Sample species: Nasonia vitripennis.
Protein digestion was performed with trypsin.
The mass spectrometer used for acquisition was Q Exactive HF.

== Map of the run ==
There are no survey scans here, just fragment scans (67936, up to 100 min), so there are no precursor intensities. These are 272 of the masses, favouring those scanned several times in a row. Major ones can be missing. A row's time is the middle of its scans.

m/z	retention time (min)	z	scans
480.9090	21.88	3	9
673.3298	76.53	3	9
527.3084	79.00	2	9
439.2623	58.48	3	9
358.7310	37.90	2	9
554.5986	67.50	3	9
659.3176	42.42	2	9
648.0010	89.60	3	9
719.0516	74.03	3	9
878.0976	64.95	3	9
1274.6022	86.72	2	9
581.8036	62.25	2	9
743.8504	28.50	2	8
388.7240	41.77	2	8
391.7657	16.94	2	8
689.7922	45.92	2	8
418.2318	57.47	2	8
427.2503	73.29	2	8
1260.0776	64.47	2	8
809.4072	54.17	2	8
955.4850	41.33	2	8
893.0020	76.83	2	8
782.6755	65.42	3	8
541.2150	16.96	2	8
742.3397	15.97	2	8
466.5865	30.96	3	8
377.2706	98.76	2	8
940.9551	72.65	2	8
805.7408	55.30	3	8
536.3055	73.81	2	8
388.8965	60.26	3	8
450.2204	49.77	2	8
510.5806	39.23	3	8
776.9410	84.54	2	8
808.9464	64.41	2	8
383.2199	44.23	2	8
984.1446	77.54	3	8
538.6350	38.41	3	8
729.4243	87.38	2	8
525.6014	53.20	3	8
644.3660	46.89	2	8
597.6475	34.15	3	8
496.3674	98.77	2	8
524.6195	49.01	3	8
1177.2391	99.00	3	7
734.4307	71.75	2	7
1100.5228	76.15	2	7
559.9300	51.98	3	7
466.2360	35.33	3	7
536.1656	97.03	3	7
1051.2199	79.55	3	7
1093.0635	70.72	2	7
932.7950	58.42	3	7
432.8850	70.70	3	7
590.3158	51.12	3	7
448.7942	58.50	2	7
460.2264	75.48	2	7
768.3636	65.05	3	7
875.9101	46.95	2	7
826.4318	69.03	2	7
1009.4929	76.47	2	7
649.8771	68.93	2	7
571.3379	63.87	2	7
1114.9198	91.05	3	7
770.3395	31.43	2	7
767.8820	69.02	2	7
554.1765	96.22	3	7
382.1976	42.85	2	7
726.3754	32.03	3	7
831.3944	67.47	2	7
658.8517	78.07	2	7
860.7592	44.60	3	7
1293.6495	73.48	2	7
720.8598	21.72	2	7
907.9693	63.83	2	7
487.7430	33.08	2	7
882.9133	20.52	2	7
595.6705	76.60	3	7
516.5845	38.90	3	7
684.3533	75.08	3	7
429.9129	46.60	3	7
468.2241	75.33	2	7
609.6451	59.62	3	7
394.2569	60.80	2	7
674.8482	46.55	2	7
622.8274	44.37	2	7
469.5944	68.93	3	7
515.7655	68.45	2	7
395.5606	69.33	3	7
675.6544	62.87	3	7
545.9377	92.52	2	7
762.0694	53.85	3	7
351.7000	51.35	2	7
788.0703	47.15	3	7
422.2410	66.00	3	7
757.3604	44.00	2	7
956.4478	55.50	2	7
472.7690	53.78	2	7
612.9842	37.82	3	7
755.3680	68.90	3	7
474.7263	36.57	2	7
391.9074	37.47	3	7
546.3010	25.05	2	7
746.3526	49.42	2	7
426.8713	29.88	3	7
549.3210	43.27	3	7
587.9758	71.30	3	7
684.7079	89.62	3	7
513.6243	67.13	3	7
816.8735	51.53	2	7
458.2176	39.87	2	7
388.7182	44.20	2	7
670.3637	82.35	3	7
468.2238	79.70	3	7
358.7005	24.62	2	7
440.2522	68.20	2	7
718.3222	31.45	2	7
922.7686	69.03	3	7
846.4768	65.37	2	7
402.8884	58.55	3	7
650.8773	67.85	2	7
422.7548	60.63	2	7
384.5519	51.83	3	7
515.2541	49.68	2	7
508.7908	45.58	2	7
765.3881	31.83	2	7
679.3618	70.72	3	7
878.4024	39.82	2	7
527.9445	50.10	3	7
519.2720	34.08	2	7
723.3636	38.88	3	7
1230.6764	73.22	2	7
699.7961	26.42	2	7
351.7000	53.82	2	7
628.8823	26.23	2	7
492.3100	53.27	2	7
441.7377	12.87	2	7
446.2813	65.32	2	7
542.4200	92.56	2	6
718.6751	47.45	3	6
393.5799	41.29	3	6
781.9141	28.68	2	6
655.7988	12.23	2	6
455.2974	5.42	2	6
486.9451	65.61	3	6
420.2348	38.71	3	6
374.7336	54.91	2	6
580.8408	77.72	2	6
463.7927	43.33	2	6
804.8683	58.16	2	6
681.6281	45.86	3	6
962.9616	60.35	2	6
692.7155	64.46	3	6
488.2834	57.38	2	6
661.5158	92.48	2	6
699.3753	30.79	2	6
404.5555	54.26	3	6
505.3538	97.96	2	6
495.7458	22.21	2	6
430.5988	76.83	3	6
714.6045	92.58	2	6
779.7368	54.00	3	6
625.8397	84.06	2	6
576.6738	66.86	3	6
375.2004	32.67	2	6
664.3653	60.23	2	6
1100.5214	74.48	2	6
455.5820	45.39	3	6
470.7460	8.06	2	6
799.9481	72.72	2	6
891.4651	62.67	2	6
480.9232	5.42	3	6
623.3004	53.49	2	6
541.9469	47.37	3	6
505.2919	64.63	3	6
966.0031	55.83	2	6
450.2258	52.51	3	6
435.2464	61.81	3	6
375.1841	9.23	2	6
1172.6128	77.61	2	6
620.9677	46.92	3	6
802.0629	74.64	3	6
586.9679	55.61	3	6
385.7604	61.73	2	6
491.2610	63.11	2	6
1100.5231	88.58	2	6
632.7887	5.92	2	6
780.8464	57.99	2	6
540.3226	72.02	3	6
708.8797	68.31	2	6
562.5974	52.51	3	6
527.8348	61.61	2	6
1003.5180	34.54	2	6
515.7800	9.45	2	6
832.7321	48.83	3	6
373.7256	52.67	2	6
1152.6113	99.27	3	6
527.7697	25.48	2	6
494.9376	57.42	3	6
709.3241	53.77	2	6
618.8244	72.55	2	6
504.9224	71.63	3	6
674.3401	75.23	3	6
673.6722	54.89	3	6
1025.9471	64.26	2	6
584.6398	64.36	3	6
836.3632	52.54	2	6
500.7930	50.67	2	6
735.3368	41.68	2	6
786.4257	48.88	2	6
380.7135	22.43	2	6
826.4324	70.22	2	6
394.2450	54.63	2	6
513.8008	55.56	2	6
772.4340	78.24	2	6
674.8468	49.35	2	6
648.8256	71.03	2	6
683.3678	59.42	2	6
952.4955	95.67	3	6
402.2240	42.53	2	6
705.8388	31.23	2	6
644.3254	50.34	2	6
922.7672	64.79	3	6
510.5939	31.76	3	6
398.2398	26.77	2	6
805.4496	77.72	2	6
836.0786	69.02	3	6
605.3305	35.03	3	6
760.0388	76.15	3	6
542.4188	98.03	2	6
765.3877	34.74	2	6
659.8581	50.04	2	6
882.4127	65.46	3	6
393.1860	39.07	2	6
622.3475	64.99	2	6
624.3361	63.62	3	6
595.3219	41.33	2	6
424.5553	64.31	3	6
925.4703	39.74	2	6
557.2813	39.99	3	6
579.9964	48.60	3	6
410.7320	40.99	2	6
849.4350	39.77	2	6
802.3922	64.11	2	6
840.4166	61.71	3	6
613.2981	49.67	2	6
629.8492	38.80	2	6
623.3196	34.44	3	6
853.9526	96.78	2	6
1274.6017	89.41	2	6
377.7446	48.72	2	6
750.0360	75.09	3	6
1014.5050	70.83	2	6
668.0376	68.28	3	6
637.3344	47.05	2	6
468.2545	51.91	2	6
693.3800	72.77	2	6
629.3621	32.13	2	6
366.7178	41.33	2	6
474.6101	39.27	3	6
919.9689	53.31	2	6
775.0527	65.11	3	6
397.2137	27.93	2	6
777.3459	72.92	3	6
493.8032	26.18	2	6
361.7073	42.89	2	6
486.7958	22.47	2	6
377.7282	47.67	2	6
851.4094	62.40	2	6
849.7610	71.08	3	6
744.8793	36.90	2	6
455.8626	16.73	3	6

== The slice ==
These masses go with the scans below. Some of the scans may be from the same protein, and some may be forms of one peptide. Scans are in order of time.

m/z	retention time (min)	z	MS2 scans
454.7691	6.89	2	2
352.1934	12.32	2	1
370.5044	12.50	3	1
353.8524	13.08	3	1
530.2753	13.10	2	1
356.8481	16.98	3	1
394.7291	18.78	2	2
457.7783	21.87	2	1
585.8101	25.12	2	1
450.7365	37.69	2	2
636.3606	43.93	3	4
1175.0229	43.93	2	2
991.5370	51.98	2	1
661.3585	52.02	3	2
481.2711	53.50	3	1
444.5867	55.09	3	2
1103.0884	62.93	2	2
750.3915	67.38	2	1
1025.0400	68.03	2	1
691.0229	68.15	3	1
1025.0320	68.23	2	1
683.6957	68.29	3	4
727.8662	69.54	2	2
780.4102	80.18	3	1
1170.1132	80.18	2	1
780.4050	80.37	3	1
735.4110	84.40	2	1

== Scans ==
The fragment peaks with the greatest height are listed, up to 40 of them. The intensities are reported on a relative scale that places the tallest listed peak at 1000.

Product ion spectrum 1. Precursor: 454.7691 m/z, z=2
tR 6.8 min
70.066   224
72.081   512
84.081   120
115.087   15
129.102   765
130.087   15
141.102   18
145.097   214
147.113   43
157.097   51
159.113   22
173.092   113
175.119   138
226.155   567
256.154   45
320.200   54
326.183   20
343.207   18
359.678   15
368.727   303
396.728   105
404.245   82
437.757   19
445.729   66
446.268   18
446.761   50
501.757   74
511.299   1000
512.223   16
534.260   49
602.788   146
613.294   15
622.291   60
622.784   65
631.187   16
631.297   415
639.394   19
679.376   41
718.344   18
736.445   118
Best match: TAPKPAPAR (very high)
Identified fragments:
- imm(P), 70.066
- imm(K-NH3), 84.081
- a2, 145.097
- b2, 173.092
- y1, 175.119
- internal PK, 226.155
- y5²⁺, 256.154
- y6²⁺, 320.200
- y3-NH3, 326.183
- y3, 343.207
- y7²⁺, 368.727
- y8²⁺, 404.245
- y5, 511.299
- y6, 639.394
- y7, 736.445

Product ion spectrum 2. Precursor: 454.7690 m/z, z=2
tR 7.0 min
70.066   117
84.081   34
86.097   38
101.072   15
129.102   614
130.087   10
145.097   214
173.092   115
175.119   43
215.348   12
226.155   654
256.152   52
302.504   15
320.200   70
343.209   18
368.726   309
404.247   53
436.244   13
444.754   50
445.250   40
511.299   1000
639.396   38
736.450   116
Same precursor as scan 1 and at about the same time. The peaks in common include scan 1's y3, y5, y5²⁺, y6, y6²⁺, y7, y7²⁺ and y8²⁺.
Best match: TAPKPAPAR (very high)
Identified fragments:
- imm(P), 70.066
- imm(K-NH3), 84.081
- a2, 145.097
- b2, 173.092
- y1, 175.119
- internal PK, 226.155
- y5²⁺, 256.152
- y6²⁺, 320.200
- y3, 343.209
- y7²⁺, 368.726
- y8²⁺, 404.247
- y5, 511.299
- y6, 639.396
- y7, 736.450

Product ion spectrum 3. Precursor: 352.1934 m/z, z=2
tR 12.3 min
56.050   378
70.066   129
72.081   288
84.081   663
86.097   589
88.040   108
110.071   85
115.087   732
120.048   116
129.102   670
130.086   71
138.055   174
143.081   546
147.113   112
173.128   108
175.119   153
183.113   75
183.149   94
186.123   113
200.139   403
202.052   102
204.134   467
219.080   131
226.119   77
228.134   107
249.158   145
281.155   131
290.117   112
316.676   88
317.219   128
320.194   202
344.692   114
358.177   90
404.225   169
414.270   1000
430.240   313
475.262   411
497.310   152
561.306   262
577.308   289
Best match: AAM[Oxidation]PLGK (very high)
Identified fragments:
- imm(P), 70.066
- imm(K-NH3), 84.081
- imm(L/I), 86.097
- a2, 115.087
- y1-H2O, 129.102
- y1-NH3, 130.086
- b2, 143.081
- y1, 147.113
- y2-H2O, 186.123
- y2, 204.134
- internal AM[Oxidation], 219.080
- b3-CH4SO, 226.119
- y5-CH4SO²⁺, 249.158
- y5²⁺, 281.155
- b3, 290.117
- y6²⁺, 316.676
- y3, 317.219
- precursor-CH4SO²⁺, 320.194
- internal M[Oxidation]PL, 358.177
- y4, 414.270
- y5-CH4SO, 497.310
- y5, 561.306

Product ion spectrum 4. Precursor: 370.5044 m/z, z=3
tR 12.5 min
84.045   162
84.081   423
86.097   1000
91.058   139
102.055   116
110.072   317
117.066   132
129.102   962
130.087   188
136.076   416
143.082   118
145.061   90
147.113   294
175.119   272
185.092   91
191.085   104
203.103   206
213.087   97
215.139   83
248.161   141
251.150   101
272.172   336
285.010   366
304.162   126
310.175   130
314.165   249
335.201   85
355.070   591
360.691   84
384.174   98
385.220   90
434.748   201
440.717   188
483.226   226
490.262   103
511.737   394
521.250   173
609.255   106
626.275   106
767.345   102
Best match: SGNDRFEER (high)
Identified fragments:
- imm(E-H2O), 84.045
- imm(E), 102.055
- a2, 117.066
- b2, 145.061
- y1, 175.119
- y2, 304.162
- y7²⁺, 483.226
- y8²⁺, 511.737

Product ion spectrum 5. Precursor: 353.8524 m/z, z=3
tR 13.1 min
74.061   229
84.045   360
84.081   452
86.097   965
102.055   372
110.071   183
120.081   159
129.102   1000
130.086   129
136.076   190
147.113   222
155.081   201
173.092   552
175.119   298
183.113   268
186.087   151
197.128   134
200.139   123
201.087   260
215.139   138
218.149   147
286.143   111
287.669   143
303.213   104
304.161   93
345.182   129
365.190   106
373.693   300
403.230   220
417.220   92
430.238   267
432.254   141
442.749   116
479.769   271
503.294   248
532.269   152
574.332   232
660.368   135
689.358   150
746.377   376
Best match: AELGDAAERK (very high)
Identified fragments:
- y1²⁺, 74.061
- imm(E-H2O), 84.045
- imm(K-NH3), 84.081
- imm(L/I), 86.097
- imm(E), 102.055
- y1-H2O, 129.102
- y1-NH3, 130.086
- y1, 147.113
- a2, 173.092
- b2, 201.087
- y5²⁺, 287.669
- y2, 303.213
- y6²⁺, 345.182
- y7²⁺, 373.693
- y8²⁺, 430.238
- y3, 432.254
- y4, 503.294
- y5, 574.332
- y6, 689.358
- y7, 746.377

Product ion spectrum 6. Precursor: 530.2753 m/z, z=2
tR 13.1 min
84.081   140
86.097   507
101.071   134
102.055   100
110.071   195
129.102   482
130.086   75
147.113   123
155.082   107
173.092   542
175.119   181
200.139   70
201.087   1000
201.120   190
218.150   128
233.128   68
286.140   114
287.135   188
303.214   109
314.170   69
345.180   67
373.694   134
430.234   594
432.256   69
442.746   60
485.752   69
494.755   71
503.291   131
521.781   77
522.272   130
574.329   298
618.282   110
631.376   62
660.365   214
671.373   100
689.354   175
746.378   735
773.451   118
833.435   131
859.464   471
Same neutral mass as scan 5, at another charge and at about the same time. Shared peaks include scan 5's y3, y4, y5, y6, y6²⁺, y7, y7²⁺ and y8²⁺.
Best match: AELGDAAERK (very high)
Identified fragments:
- imm(K-NH3), 84.081
- imm(L/I), 86.097
- imm(E), 102.055
- y1-H2O, 129.102
- y1-NH3, 130.086
- y1, 147.113
- a2, 173.092
- b2, 201.087
- internal LGD, 286.140
- y2, 303.214
- b3, 314.170
- y6²⁺, 345.180
- y7²⁺, 373.694
- y8²⁺, 430.234
- y3, 432.256
- y9-H2O²⁺, 485.752
- y9²⁺, 494.755
- y4, 503.291
- y5, 574.329
- y6, 689.354
- y7, 746.378
- y8, 859.464

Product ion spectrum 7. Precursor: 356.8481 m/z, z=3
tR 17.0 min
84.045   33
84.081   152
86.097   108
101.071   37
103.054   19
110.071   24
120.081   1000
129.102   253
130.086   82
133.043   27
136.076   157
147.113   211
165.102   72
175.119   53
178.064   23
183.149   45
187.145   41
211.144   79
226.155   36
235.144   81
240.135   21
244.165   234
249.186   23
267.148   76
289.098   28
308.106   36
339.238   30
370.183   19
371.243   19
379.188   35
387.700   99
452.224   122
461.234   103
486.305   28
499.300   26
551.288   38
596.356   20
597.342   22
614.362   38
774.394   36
Best match: FFC[Carbamidomethyl]QKPNK (high) / FFC[Carbamidomethyl]QKNPK (very low)
Identified fragments (best match):
- imm(Q-NH3), 84.045
- imm(K-NH3), 84.081
- imm(Q), 101.071
- imm(F), 120.081
- y1-H2O, 129.102
- y1-NH3, 130.086
- imm(C(cam)), 133.043
- y1, 147.113
- internal KP, 226.155
- y4-NH3²⁺, 235.144
- a2, 267.148
- internal C[Carbamidomethyl]Q, 289.098
- internal FC[Carbamidomethyl], 308.106
- y6-NH3²⁺, 379.188
- y6²⁺, 387.700
- y7²⁺, 461.234
- y4, 486.305
- y5, 614.362
- y6, 774.394

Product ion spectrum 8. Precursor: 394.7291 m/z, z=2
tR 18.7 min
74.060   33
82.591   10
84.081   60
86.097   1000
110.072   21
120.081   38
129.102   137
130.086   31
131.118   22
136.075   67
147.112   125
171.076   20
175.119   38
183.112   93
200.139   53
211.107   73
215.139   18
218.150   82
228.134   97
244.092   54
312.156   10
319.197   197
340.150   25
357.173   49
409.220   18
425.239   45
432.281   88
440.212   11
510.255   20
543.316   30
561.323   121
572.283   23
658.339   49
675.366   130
Best match: LNEITAK (very high)
Identified fragments:
- imm(T), 74.060
- imm(K-NH3), 84.081
- imm(L/I), 86.097
- y1-H2O, 129.102
- y1-NH3, 130.086
- y1, 147.112
- a2, 200.139
- b2-NH3, 211.107
- internal IT, 215.139
- y2, 218.150
- b2, 228.134
- internal NE, 244.092
- y3, 319.197
- b3-NH3, 340.150
- b3, 357.173
- y4, 432.281
- y5-H2O, 543.316
- y5, 561.323
- y6-NH3, 658.339
- y6, 675.366

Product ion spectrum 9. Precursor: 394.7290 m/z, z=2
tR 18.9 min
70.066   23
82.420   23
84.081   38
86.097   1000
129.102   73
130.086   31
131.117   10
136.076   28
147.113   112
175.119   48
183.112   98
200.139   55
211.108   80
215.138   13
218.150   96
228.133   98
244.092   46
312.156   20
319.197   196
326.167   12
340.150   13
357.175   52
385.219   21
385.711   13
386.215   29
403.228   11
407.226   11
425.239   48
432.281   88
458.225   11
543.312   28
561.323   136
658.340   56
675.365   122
Same precursor as scan 8 and at about the same time. The peaks in common include scan 8's b2, b3, y1, y2, y3, y4, y5 and y6.
Best match: LNEITAK (very high)
Identified fragments:
- imm(K-NH3), 84.081
- imm(L/I), 86.097
- y1-H2O, 129.102
- y1-NH3, 130.086
- y1, 147.113
- a2, 200.139
- b2-NH3, 211.108
- internal IT, 215.138
- y2, 218.150
- b2, 228.133
- internal NE, 244.092
- y3, 319.197
- b3-NH3, 340.150
- b3, 357.175
- precursor-NH3²⁺, 386.215
- y4, 432.281
- internal NEIT, 458.225
- y5-H2O, 543.312
- y5, 561.323
- y6-NH3, 658.340
- y6, 675.365

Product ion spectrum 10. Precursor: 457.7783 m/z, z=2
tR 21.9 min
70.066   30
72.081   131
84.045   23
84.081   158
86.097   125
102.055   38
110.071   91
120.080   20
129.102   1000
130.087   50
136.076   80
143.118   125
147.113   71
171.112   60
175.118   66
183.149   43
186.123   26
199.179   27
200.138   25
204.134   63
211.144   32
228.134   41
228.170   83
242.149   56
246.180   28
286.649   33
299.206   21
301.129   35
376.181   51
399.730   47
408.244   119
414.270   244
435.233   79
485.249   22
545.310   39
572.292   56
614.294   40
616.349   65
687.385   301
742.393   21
Against scan 3, this peptide measures about 211.17 Da heavier. Shared peaks include scan 3's y1, y2 and y4.
Best match: VKAAMPLGK (very high)
Identified fragments:
- imm(P), 70.066
- imm(V), 72.081
- imm(K-NH3), 84.081
- imm(L/I), 86.097
- y1-H2O, 129.102
- y1-NH3, 130.087
- y1, 147.113
- y2-H2O, 186.123
- y2, 204.134
- b2-NH3, 211.144
- b2, 228.170
- b3, 299.206
- y8-NH3²⁺, 399.730
- y8²⁺, 408.244
- y4, 414.270
- y5, 545.310
- y6, 616.349
- y7, 687.385

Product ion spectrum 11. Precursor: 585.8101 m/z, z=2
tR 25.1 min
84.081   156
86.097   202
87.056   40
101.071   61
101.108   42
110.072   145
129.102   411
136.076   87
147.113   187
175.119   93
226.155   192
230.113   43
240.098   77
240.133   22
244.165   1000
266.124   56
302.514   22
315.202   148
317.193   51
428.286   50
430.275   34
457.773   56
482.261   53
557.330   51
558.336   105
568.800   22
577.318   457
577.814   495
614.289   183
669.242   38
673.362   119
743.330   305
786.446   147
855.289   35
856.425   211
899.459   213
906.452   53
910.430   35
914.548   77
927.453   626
Best match: NRDIDEIAPK (very high)
Identified fragments:
- imm(K-NH3), 84.081
- imm(L/I), 86.097
- a1, 87.056
- imm(K), 101.108
- y1-H2O, 129.102
- y1, 147.113
- y2-H2O, 226.155
- y2, 244.165
- y3, 315.202
- y4, 428.286
- y5, 557.330
- b5, 614.289
- b6, 743.330
- a8, 899.459
- b8-NH3, 910.430
- b8, 927.453

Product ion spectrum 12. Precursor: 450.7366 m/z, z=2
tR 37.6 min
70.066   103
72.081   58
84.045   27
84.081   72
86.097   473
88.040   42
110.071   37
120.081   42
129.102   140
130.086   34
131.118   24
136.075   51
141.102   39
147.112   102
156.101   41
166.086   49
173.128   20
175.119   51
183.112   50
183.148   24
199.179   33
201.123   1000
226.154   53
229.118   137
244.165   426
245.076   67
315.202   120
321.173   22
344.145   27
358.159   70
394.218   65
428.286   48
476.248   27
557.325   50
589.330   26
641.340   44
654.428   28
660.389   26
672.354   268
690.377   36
Compared with scan 11, the neutral mass is about 270.15 Da lighter. Shared peaks include scan 11's y1, y2, y3, y4 and y5. Moved by the same mass: that scan's b5 to 344.145 (b3 here).
Best match: DIDEIAPK (very high)
Identified fragments:
- imm(P), 70.066
- imm(E-H2O), 84.045
- imm(K-NH3), 84.081
- imm(L/I), 86.097
- a1, 88.040
- y1-H2O, 129.102
- y1-NH3, 130.086
- y1, 147.112
- a2, 201.123
- y2-H2O, 226.154
- b2, 229.118
- y2, 244.165
- internal DE, 245.076
- y3, 315.202
- b3, 344.145
- internal IDE, 358.159
- y4, 428.286
- y5, 557.325
- y6, 672.354

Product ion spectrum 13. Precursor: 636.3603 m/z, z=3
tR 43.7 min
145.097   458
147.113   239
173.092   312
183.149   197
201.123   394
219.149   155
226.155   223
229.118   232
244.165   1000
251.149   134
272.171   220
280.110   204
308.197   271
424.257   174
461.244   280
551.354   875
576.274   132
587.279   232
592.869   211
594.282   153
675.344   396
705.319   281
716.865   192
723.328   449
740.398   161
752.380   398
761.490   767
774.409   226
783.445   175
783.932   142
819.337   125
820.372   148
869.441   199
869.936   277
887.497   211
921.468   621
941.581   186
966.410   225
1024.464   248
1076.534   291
Best match: EVLHDEPPTKPLPPLPK (very high)
Identified fragments:
- y1, 147.113
- a2, 201.123
- y2-H2O, 226.155
- b2, 229.118
- y2, 244.165
- internal LH, 251.149
- internal PLP, 308.197
- internal PPTK, 424.257
- b4-H2O, 461.244
- y5, 551.354
- b5-H2O, 576.274
- y11²⁺, 592.869
- b5, 594.282
- b6-H2O, 705.319
- b6, 723.328
- y7, 761.490
- y14²⁺, 783.445
- b7, 820.372

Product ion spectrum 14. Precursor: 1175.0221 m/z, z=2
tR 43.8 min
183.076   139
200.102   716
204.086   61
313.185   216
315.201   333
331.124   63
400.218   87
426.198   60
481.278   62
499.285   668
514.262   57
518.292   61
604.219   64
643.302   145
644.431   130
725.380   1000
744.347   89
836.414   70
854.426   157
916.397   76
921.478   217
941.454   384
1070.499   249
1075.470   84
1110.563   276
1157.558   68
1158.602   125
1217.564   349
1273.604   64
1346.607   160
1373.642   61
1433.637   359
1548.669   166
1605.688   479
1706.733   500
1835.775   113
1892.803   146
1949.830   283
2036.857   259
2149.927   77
Best match: AQLSGGETGDSEFESEPEPSPAK (very high)
Identified fragments:
- b2-NH3, 183.076
- b2, 200.102
- b3, 313.185
- y3, 315.201
- internal SGGE, 331.124
- b4, 400.218
- y5-H2O, 481.278
- y5, 499.285
- b6, 514.262
- b7, 643.302
- y7, 725.380
- b8, 744.347
- y8-H2O, 836.414
- y8, 854.426
- b10, 916.397
- y9, 941.454
- y10, 1070.499
- y21²⁺, 1075.470
- y11, 1217.564
- y12, 1346.607
- y13, 1433.637
- y14, 1548.669
- y15, 1605.688
- y16, 1706.733
- y17, 1835.775
- y18, 1892.803
- y19, 1949.830
- y20, 2036.857
- y21, 2149.927

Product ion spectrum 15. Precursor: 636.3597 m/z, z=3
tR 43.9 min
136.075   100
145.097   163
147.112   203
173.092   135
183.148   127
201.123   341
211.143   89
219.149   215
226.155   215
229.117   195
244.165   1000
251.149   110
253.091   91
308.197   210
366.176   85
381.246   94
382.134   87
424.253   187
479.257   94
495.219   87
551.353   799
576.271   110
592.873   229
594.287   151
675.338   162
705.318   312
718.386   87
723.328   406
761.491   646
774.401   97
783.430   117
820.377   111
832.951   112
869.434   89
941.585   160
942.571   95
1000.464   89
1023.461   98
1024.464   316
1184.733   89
Same precursor as scan 13 and at about the same time. Recurring here: that scan's b6, b7, y1, y2, y5, y7, y11²⁺ and y14²⁺.
Best match: EVLHDEPPTKPLPPLPK (very high)
Identified fragments:
- y1, 147.112
- internal PL-CO, 183.148
- a2, 201.123
- internal PL, 211.143
- y2-H2O, 226.155
- b2, 229.117
- y2, 244.165
- internal LH, 251.149
- internal HD, 253.091
- internal PLP, 308.197
- internal LHD, 366.176
- y7²⁺, 381.246
- internal HDE, 382.134
- internal PPTK, 424.253
- b4, 479.257
- internal LHDE, 495.219
- y5, 551.353
- b5-H2O, 576.271
- y11²⁺, 592.873
- b5, 594.287
- b6-H2O, 705.318
- b13-H2O²⁺, 718.386
- b6, 723.328
- y7, 761.491
- y14²⁺, 783.430
- b7, 820.377
- b9-H2O, 1000.464
- y11, 1184.733

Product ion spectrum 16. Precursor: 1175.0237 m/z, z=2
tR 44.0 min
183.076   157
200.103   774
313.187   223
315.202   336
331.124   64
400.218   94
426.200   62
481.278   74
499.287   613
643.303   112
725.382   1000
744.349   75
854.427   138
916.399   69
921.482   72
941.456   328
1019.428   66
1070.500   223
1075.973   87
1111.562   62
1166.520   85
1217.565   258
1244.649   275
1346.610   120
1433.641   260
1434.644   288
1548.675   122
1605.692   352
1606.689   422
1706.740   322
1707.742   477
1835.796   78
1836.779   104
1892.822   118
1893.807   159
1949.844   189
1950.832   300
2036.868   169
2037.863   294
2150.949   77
The same precursor as scan 14 and at about the same time. Recurring here: that scan's y11, y12, y13, y14, y15, y16, y17 and y20.
Best match: AQLSGGETGDSEFESEPEPSPAK (very high)
Identified fragments:
- b2-NH3, 183.076
- b2, 200.103
- b3, 313.187
- y3, 315.202
- internal SGGE, 331.124
- b4, 400.218
- y5-H2O, 481.278
- y5, 499.287
- b7, 643.303
- y7, 725.382
- b8, 744.349
- y8, 854.427
- b10, 916.399
- y9, 941.456
- y10, 1070.500
- y11, 1217.565
- y12, 1346.610
- y13, 1433.641
- y13+i, 1434.644
- y14, 1548.675
- y15, 1605.692
- y15+i, 1606.689
- y16, 1706.740
- y16+i, 1707.742
- y17, 1835.796
- y20, 2036.868
- y20+i, 2037.863

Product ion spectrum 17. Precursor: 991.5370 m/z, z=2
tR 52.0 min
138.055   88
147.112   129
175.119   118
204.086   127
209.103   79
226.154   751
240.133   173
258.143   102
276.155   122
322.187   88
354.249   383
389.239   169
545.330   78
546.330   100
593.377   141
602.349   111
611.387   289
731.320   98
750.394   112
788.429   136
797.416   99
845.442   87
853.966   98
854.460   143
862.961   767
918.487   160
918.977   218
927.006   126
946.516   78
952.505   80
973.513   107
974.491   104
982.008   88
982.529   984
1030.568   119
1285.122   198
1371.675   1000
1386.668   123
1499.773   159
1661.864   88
Best match: EKPKKPEDELWNVLEK (very high)
Identified fragments:
- y1, 147.112
- internal KP, 226.154
- b2-H2O, 240.133
- b2, 258.143
- y2, 276.155
- internal KPK, 354.249
- y3, 389.239
- b5-H2O, 593.377
- y5, 602.349
- b5, 611.387
- y12²⁺, 750.394
- y6, 788.429
- b13²⁺, 797.416
- b14-NH3²⁺, 845.442
- b14²⁺, 853.966
- b14²⁺+i, 854.460
- y14²⁺, 862.961
- b15²⁺, 918.487
- y15²⁺, 927.006
- b8, 952.505
- precursor-H2O²⁺, 982.529
- y11, 1371.675
- y12, 1499.773

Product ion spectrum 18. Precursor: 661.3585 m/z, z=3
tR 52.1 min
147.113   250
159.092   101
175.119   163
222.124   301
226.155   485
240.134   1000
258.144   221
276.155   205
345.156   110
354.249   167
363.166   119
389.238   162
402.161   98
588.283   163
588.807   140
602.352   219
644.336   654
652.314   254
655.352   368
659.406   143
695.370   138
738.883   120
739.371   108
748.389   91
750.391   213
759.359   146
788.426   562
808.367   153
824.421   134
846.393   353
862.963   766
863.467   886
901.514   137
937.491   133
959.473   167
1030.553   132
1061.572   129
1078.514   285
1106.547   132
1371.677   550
The same neutral mass as scan 17, in a different charge state and at about the same time. The peaks in common include that scan's y1, y2, y3, y5, y6, y11, y12²⁺ and y14²⁺.
Best match: EKPKKPEDELWNVLEK (very high)
Identified fragments:
- y1, 147.113
- imm(W), 159.092
- internal KP, 226.155
- b2-H2O, 240.134
- b2, 258.144
- y2, 276.155
- internal KPK, 354.249
- y3, 389.238
- y5, 602.352
- precursor-H2O³⁺, 655.352
- internal PKKPED, 695.370
- b12-H2O²⁺, 738.883
- b12-NH3²⁺, 739.371
- y12²⁺, 750.391
- y6, 788.426
- y14²⁺, 862.963
- y14²⁺+i, 863.467
- y7, 901.514
- y8, 1030.553
- y11, 1371.677

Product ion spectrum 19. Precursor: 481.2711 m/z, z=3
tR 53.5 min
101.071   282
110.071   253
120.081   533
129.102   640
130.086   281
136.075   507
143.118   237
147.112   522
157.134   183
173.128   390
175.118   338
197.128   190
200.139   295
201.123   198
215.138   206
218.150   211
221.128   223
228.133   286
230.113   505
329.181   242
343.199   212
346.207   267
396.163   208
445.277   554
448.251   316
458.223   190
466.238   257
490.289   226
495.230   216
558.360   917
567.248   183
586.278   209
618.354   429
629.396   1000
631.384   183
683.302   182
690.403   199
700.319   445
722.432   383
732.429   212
Best match: TQIDQNLALVQAK (very high)
Identified fragments:
- imm(Q), 101.071
- y1-H2O, 129.102
- y1-NH3, 130.086
- y1, 147.112
- y2-H2O, 200.139
- y2-NH3, 201.123
- y2, 218.150
- internal NL, 228.133
- b2, 230.113
- y3-NH3, 329.181
- b3, 343.199
- y3, 346.207
- y4, 445.277
- b4, 458.223
- y5, 558.360
- b5, 586.278
- y6, 629.396
- b6-NH3, 683.302
- b6, 700.319

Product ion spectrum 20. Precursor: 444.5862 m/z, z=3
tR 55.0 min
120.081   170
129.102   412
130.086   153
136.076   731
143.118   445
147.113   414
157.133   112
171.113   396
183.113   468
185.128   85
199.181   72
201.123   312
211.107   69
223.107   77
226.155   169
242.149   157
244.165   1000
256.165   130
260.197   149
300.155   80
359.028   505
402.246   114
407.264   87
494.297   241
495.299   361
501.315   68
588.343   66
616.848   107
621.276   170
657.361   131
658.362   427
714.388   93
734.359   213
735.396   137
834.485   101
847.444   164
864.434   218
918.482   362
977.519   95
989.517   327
Best match: VAALIYWRDPK (very high)
Identified fragments:
- y1-H2O, 129.102
- y1-NH3, 130.086
- imm(Y), 136.076
- a2, 143.118
- y1, 147.113
- b2, 171.113
- y2-H2O, 226.155
- b3, 242.149
- y2, 244.165
- internal AAL, 256.165
- y10²⁺, 616.848
- internal YWRD, 621.276
- y6, 864.434
- y7, 977.519

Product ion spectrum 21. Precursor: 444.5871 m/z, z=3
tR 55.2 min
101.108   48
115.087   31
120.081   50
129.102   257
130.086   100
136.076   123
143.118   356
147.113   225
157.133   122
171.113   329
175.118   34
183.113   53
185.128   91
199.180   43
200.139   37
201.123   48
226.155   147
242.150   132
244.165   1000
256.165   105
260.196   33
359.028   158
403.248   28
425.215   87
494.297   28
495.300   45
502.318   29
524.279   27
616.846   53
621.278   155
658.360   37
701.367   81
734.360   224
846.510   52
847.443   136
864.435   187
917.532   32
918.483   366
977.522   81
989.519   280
The same precursor as scan 20 and at about the same time. Shared peaks include that scan's b2, b3, y1, y2, y6, y7 and y10²⁺.
Best match: VAALIYWRDPK (very high)
Identified fragments:
- imm(K), 101.108
- y1-H2O, 129.102
- y1-NH3, 130.086
- imm(Y), 136.076
- a2, 143.118
- y1, 147.113
- internal AL-CO, 157.133
- b2, 171.113
- internal AL, 185.128
- y2-H2O, 226.155
- b3, 242.150
- y2, 244.165
- internal AAL, 256.165
- y10²⁺, 616.846
- internal YWRD, 621.278
- y5, 701.367
- y6, 864.435
- y7, 977.522

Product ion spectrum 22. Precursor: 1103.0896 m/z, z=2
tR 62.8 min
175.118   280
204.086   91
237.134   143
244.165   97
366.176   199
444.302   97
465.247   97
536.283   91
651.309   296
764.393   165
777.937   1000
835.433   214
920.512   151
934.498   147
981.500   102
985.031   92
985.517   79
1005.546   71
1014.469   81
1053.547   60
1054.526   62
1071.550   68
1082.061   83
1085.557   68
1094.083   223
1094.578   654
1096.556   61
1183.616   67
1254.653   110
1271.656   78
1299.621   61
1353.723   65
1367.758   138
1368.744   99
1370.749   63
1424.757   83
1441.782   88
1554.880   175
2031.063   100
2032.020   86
Best match: VHEVADIAVANANAAVSELRR (very high)
Identified fragments:
- y1, 175.118
- b2, 237.134
- b3, 366.176
- y3, 444.302
- b4, 465.247
- b5, 536.283
- b6, 651.309
- b7, 764.393
- y15²⁺, 777.937
- b8, 835.433
- y18²⁺, 920.512
- b9, 934.498
- y19²⁺, 985.031
- b10, 1005.546
- y20²⁺, 1053.547
- precursor-H2O²⁺, 1094.083
- precursor-NH3²⁺, 1094.578
- y11-NH3, 1183.616
- y12-NH3, 1254.653
- y13-NH3, 1353.723
- y13, 1370.749
- y14-NH3, 1424.757
- y14, 1441.782
- y15, 1554.880
- b20, 2031.063

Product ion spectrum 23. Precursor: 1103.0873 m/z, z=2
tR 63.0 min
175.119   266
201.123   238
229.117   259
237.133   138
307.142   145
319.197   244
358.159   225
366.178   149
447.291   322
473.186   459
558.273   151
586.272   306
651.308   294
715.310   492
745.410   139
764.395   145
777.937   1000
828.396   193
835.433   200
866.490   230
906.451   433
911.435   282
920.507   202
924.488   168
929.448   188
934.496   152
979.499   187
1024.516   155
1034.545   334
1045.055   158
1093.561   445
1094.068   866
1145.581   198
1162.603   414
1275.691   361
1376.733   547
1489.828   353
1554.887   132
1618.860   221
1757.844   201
Same precursor as scan 22 and at about the same time. The peaks in common include that scan's b6, b7, b8, b9, y1, y15, y15²⁺ and y18²⁺.
Best match: VHEVADIAVANANAAVSELRR (high)
Identified fragments:
- y1, 175.119
- b2, 237.133
- b3, 366.178
- b6, 651.308
- b7, 764.395
- y15²⁺, 777.937
- b8, 835.433
- y18²⁺, 920.507
- b9, 934.496
- y20-NH3²⁺, 1045.055
- precursor-H2O²⁺, 1094.068
- y15, 1554.887
Another precursor seems to contribute: DLEDLELTIQKSEQDKATK [z=2] - b2 229.117, y3 319.197, b3 358.159, y4 447.291, b4 473.186, b5 586.272, b6 715.310, b7 828.396, y8 906.451, b8 929.448, y9 1034.545, y10 1162.603, y11 1275.691, y12 1376.733, y13 1489.828, y14 1618.860, b15 1757.844

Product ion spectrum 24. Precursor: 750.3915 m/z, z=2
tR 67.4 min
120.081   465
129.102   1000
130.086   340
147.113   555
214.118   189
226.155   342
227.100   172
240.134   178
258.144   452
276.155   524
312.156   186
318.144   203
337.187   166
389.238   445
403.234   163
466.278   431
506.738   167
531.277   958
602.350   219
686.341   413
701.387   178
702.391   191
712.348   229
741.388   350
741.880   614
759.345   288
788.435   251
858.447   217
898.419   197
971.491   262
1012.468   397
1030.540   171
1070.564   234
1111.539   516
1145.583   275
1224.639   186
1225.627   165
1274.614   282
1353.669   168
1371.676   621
Against scan 18, this peptide measures about 482.29 Da lighter. Shared peaks include that scan's y1, y2, y3, y5, y6 and y11.
Best match: KPEDELWNVLEK (very high)
Identified fragments:
- y1-H2O, 129.102
- y1-NH3, 130.086
- y1, 147.113
- internal NV, 214.118
- b2, 226.155
- internal PE, 227.100
- y2-H2O, 258.144
- y2, 276.155
- b3-H2O, 337.187
- y3, 389.238
- b8²⁺, 506.738
- y5, 602.350
- y11²⁺, 686.341
- b6, 712.348
- precursor-H2O²⁺, 741.388
- precursor-NH3²⁺, 741.880
- y6, 788.435
- b7, 898.419
- b8, 1012.468
- b9, 1111.539
- y9, 1145.583
- y10, 1274.614
- b11, 1353.669
- y11, 1371.676

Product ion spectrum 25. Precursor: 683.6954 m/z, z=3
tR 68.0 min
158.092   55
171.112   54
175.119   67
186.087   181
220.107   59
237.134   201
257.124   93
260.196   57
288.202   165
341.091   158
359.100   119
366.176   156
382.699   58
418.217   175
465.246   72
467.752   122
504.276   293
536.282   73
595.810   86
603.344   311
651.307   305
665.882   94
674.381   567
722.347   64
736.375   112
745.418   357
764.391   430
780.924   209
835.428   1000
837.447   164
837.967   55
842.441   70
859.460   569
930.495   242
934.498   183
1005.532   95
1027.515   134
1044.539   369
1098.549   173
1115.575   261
Compared with scan 23, this peptide measures about 156.10 Da lighter. Shared peaks include that scan's b2, b3, b6, b7, b8, b9 and y1.
Best match: VHEVADIAVANANAAVSELR (very high)
Identified fragments:
- y1-NH3, 158.092
- internal VA, 171.112
- y1, 175.119
- internal AN, 186.087
- b2, 237.134
- internal ANA, 257.124
- y2, 288.202
- b3, 366.176
- b7²⁺, 382.699
- b8²⁺, 418.217
- b4, 465.246
- b9²⁺, 467.752
- y4, 504.276
- b5, 536.282
- b12²⁺, 595.810
- y5, 603.344
- b6, 651.307
- y6, 674.381
- y7, 745.418
- b7, 764.391
- b8, 835.428
- y8, 859.460
- y9, 930.495
- b9, 934.498
- b10, 1005.532
- y10-NH3, 1027.515
- y10, 1044.539
- y11-NH3, 1098.549
- y11, 1115.575

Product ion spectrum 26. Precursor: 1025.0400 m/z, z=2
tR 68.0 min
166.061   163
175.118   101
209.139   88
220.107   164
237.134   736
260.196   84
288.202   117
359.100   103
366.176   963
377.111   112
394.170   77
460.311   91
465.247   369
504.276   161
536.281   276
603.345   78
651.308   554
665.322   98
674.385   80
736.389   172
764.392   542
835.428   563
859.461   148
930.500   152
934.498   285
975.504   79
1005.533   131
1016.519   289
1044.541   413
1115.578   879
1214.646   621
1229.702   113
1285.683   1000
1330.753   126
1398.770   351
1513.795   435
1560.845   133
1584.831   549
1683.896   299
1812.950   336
Same neutral mass as scan 25, at another charge and at about the same time. Shared peaks include scan 25's y2, y4, y5, y6, y8, y9, y10 and y11.
Best match: VHEVADIAVANANAAVSELR (very high)
Identified fragments:
- y1, 175.118
- a2, 209.139
- b2, 237.134
- y2, 288.202
- b3, 366.176
- b4, 465.247
- y4, 504.276
- b5, 536.281
- y5, 603.345
- b6, 651.308
- y6, 674.385
- b7, 764.392
- b8, 835.428
- y8, 859.461
- y9, 930.500
- b9, 934.498
- y19²⁺, 975.504
- b10, 1005.533
- precursor-NH3²⁺, 1016.519
- y10, 1044.541
- y11, 1115.578
- y12, 1214.646
- y13, 1285.683
- y14, 1398.770
- y15, 1513.795
- y16, 1584.831
- y17, 1683.896
- y18, 1812.950

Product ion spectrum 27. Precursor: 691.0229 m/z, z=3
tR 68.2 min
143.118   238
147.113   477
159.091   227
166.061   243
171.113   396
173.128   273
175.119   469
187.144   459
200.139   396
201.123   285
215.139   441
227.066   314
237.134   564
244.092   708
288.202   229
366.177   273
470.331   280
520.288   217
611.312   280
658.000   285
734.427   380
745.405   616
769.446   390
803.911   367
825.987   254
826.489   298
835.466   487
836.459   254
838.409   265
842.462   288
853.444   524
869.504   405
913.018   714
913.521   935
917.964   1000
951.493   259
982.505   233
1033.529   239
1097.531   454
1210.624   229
Best match: not identified

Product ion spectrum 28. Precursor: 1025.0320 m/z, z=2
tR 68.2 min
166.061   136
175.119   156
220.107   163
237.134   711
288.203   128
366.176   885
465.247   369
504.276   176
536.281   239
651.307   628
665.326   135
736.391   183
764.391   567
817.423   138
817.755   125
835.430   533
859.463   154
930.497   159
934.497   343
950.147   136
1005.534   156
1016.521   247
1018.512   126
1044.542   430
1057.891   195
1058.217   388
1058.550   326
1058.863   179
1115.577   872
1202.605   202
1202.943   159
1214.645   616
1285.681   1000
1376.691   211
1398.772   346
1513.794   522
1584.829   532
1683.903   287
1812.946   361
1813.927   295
The same neutral mass as scan 25, in a different charge state and at about the same time. The peaks in common include that scan's b10, y1, y2, y4, y8, y9, y10 and y11.
Best match: VHEVADIAVANANAAVSELR (high)
Identified fragments:
- y1, 175.119
- b2, 237.134
- y2, 288.203
- b3, 366.176
- b4, 465.247
- y4, 504.276
- b5, 536.281
- b6, 651.307
- a7, 736.391
- b7, 764.391
- b8-H2O, 817.423
- b8, 835.430
- y8, 859.463
- y9, 930.497
- b9, 934.497
- b10, 1005.534
- precursor-NH3²⁺, 1016.521
- y10, 1044.542
- y11, 1115.577
- y12, 1214.645
- y13, 1285.681
- y14, 1398.772
- y15, 1513.794
- y16, 1584.829
- y17, 1683.903
- y18, 1812.946

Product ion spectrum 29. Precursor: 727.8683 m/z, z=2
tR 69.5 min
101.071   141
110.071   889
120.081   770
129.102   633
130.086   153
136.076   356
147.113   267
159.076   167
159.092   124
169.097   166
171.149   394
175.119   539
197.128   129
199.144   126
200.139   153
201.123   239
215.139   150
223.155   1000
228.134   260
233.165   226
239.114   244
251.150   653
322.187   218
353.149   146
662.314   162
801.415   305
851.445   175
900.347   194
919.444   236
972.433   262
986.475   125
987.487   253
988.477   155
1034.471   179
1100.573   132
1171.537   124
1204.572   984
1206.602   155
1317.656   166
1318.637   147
Best match: HIGIDAWFNPER (high)
Identified fragments:
- imm(H), 110.071
- imm(F), 120.081
- imm(W), 159.092
- y1, 175.119
- a2, 223.155
- b2, 251.150
- y7, 919.444
- y8, 1034.471
- y10, 1204.572
- y11, 1317.656

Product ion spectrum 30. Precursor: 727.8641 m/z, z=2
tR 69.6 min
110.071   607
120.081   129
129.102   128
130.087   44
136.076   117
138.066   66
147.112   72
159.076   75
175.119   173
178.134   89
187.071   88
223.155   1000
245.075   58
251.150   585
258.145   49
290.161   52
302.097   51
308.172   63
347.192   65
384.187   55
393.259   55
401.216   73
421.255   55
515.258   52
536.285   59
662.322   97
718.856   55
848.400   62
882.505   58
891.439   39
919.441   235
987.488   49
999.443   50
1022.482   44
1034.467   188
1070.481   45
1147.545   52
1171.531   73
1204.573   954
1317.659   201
Same precursor as scan 29 and at about the same time. Shared peaks include scan 29's b2, y1, y7, y8, y10 and y11.
Best match: HIGIDAWFNPER (very high)
Identified fragments:
- imm(H), 110.071
- imm(F), 120.081
- internal DA-CO, 159.076
- y1, 175.119
- internal DA, 187.071
- a2, 223.155
- b2, 251.150
- b3-H2O, 290.161
- b3, 308.172
- y3-NH3, 384.187
- a4, 393.259
- y3, 401.216
- b4, 421.255
- y4, 515.258
- b5, 536.285
- y5, 662.322
- precursor-H2O²⁺, 718.856
- y6, 848.400
- y7, 919.441
- y8, 1034.467
- y9, 1147.545
- y10, 1204.573
- y11, 1317.659

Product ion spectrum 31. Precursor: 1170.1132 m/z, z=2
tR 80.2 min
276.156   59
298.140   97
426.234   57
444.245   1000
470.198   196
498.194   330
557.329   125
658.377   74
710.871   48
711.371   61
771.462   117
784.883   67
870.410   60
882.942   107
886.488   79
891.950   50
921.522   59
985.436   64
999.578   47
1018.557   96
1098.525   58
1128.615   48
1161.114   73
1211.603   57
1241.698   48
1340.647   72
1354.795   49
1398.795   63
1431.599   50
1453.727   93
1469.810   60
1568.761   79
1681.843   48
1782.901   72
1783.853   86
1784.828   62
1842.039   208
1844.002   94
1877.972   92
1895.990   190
Best match: TSDGHPFKDILEIDLTLPAEK (very high)
Identified fragments:
- y2, 276.156
- internal PAE, 298.140
- y4-H2O, 426.234
- y4, 444.245
- a5, 470.198
- b5, 498.194
- y5, 557.329
- y6, 658.377
- y7, 771.462
- b14²⁺, 784.883
- b8, 870.410
- b16-H2O²⁺, 882.942
- y8, 886.488
- b16²⁺, 891.950
- y16²⁺, 921.522
- b9, 985.436
- y9, 999.578
- y18²⁺, 1018.557
- b10, 1098.525
- y10, 1128.615
- precursor-H2O²⁺, 1161.114
- b11, 1211.603
- y11, 1241.698
- b12, 1340.647
- y12, 1354.795
- b13, 1453.727
- y13, 1469.810
- b14, 1568.761
- b15, 1681.843
- b16, 1782.901
- y16, 1842.039
- b17-H2O, 1877.972
- b17, 1895.990

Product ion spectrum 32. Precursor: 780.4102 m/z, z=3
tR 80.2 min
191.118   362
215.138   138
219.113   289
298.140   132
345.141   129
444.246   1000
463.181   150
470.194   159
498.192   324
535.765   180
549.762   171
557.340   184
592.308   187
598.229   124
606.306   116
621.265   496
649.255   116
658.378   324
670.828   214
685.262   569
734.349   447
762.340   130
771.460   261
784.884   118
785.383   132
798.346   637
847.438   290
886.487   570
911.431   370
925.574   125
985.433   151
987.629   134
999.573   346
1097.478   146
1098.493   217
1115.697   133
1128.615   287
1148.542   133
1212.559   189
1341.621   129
The same neutral mass as scan 31, in a different charge state and at about the same time. Shared peaks include that scan's b9, b14²⁺, y4, y6, y7, y8, y9 and y10.
Best match: TSDGHPFKDILEIDLTLPAEK (very high)
Identified fragments:
- internal PAE, 298.140
- y4, 444.246
- b5, 498.192
- b10²⁺, 549.762
- b11²⁺, 606.306
- y6, 658.378
- b12²⁺, 670.828
- y7, 771.460
- b14²⁺, 784.884
- b14²⁺+i, 785.383
- y8, 886.487
- b9, 985.433
- y9, 999.573
- y10, 1128.615

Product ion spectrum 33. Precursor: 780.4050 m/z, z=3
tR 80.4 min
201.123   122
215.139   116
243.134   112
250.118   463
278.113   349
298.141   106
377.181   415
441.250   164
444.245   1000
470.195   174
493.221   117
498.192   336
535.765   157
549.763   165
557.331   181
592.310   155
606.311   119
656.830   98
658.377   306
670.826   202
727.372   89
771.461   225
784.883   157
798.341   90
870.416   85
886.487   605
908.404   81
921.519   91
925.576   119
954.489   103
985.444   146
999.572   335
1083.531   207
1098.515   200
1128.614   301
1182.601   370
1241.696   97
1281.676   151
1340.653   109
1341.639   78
The same precursor as scan 32 and at about the same time. The peaks in common include that scan's b12²⁺, b14²⁺, y4, y6, y7, y8, y9 and y10.
Best match: TSDGHPFKDILEIDLTLPAEK (high)
Identified fragments:
- internal LT, 215.139
- internal LE, 243.134
- internal PAE, 298.141
- y4, 444.245
- a5, 470.195
- b9²⁺, 493.221
- b5, 498.192
- b10²⁺, 549.763
- y5, 557.331
- b11²⁺, 606.311
- y6, 658.377
- b12²⁺, 670.826
- b13²⁺, 727.372
- y7, 771.461
- b14²⁺, 784.883
- b8, 870.416
- y8, 886.487
- y16²⁺, 921.519
- b9, 985.444
- y9, 999.572
- b10, 1098.515
- y10, 1128.614
- y11, 1241.696
- b12, 1340.653

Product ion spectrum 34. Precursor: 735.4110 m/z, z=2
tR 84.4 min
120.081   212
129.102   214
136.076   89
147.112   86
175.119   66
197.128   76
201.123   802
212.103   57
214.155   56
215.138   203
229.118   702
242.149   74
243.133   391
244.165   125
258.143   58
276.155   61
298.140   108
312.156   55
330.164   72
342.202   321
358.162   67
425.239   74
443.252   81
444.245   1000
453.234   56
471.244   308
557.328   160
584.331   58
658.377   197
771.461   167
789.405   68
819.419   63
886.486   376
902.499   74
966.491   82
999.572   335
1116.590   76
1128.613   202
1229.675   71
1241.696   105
Against scan 33, this peptide measures about 869.39 Da lighter. The peaks in common include that scan's y4, y5, y6, y7, y8, y9, y10 and y11.
Best match: DILEIDLTLPAEK (very high)
Identified fragments:
- y1-H2O, 129.102
- y1, 147.112
- internal LT-H2O, 197.128
- a2, 201.123
- internal LT, 215.138
- b2, 229.118
- internal LE, 243.133
- y2-H2O, 258.143
- y2, 276.155
- internal PAE, 298.140
- y3-NH3, 330.164
- b3, 342.202
- internal EID, 358.162
- a4, 443.252
- y4, 444.245
- b4-H2O, 453.234
- b4, 471.244
- y5, 557.328
- b5, 584.331
- y6, 658.377
- y7, 771.461
- y8, 886.486
- y9, 999.572
- y10, 1128.613
- y11, 1241.696

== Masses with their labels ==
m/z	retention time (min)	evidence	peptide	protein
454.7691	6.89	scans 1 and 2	TAPKPAPAR	Reticulon-like protein (A0A7M7T9Y5)
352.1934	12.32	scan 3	AAM[Oxidation]PLGK	Reticulon-like protein (A0A7M7T9Y5)
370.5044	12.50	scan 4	SGNDRFEER	Reticulon-like protein (A0A7M7T9Y5)
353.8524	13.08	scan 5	AELGDAAERK	Reticulon-like protein (A0A7M7T9Y5)
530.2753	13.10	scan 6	AELGDAAERK	Reticulon-like protein (A0A7M7T9Y5)
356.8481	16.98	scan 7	FFC[Carbamidomethyl]QKPNK	Reticulon-like protein (A0A7M7T9Y5)
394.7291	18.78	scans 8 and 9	LNEITAK	Reticulon-like protein (A0A7M7T9Y5)
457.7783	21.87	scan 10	VKAAMPLGK	Reticulon-like protein (A0A7M7T9Y5)
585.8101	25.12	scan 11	NRDIDEIAPK	Reticulon-like protein (A0A7M7T9Y5)
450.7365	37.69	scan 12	DIDEIAPK	Reticulon-like protein (A0A7M7T9Y5)
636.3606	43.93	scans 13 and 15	EVLHDEPPTKPLPPLPK	Reticulon-like protein (A0A7M7T9Y5)
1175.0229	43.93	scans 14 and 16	AQLSGGETGDSEFESEPEPSPAK	Reticulon-like protein (A0A7M7T9Y5)
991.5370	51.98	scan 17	EKPKKPEDELWNVLEK	Reticulon-like protein (A0A7M7T9Y5)
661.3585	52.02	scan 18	EKPKKPEDELWNVLEK	Reticulon-like protein (A0A7M7T9Y5)
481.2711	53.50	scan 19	TQIDQNLALVQAK	Reticulon-like protein (A0A7M7T9Y5)
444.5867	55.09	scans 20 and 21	VAALIYWRDPK	Reticulon-like protein (A0A7M7T9Y5)
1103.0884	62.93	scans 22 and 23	VHEVADIAVANANAAVSELRR	Reticulon-like protein (A0A7M7T9Y5)
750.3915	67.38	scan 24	KPEDELWNVLEK	Reticulon-like protein (A0A7M7T9Y5)
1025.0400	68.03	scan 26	VHEVADIAVANANAAVSELR	Reticulon-like protein (A0A7M7T9Y5)
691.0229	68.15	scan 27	unknown	-
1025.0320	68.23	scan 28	VHEVADIAVANANAAVSELR	Reticulon-like protein (A0A7M7T9Y5)
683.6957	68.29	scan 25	VHEVADIAVANANAAVSELR	Reticulon-like protein (A0A7M7T9Y5)
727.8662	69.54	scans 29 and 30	HIGIDAWFNPER	Reticulon-like protein (A0A7M7T9Y5)
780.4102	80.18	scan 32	TSDGHPFKDILEIDLTLPAEK	Reticulon-like protein (A0A7M7T9Y5)
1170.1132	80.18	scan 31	TSDGHPFKDILEIDLTLPAEK	Reticulon-like protein (A0A7M7T9Y5)
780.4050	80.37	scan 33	TSDGHPFKDILEIDLTLPAEK	Reticulon-like protein (A0A7M7T9Y5)
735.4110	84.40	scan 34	DILEIDLTLPAEK	Reticulon-like protein (A0A7M7T9Y5)

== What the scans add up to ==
- Scans 1, 2, 3, 4, 5, 6, 7, 8, 9, 10, 11, 12, 13, 14, 15, 16, 17, 18, 19, 20, 21, 22, 23, 24, 25, 26, 28, 29, 30, 31, 32, 33 and 34: 20 peptides of Reticulon-like protein (A0A7M7T9Y5). These scans cover residues 297-338, 373-432, 437-448, 453-463, 515-556 and 608-636 of its 644 residues.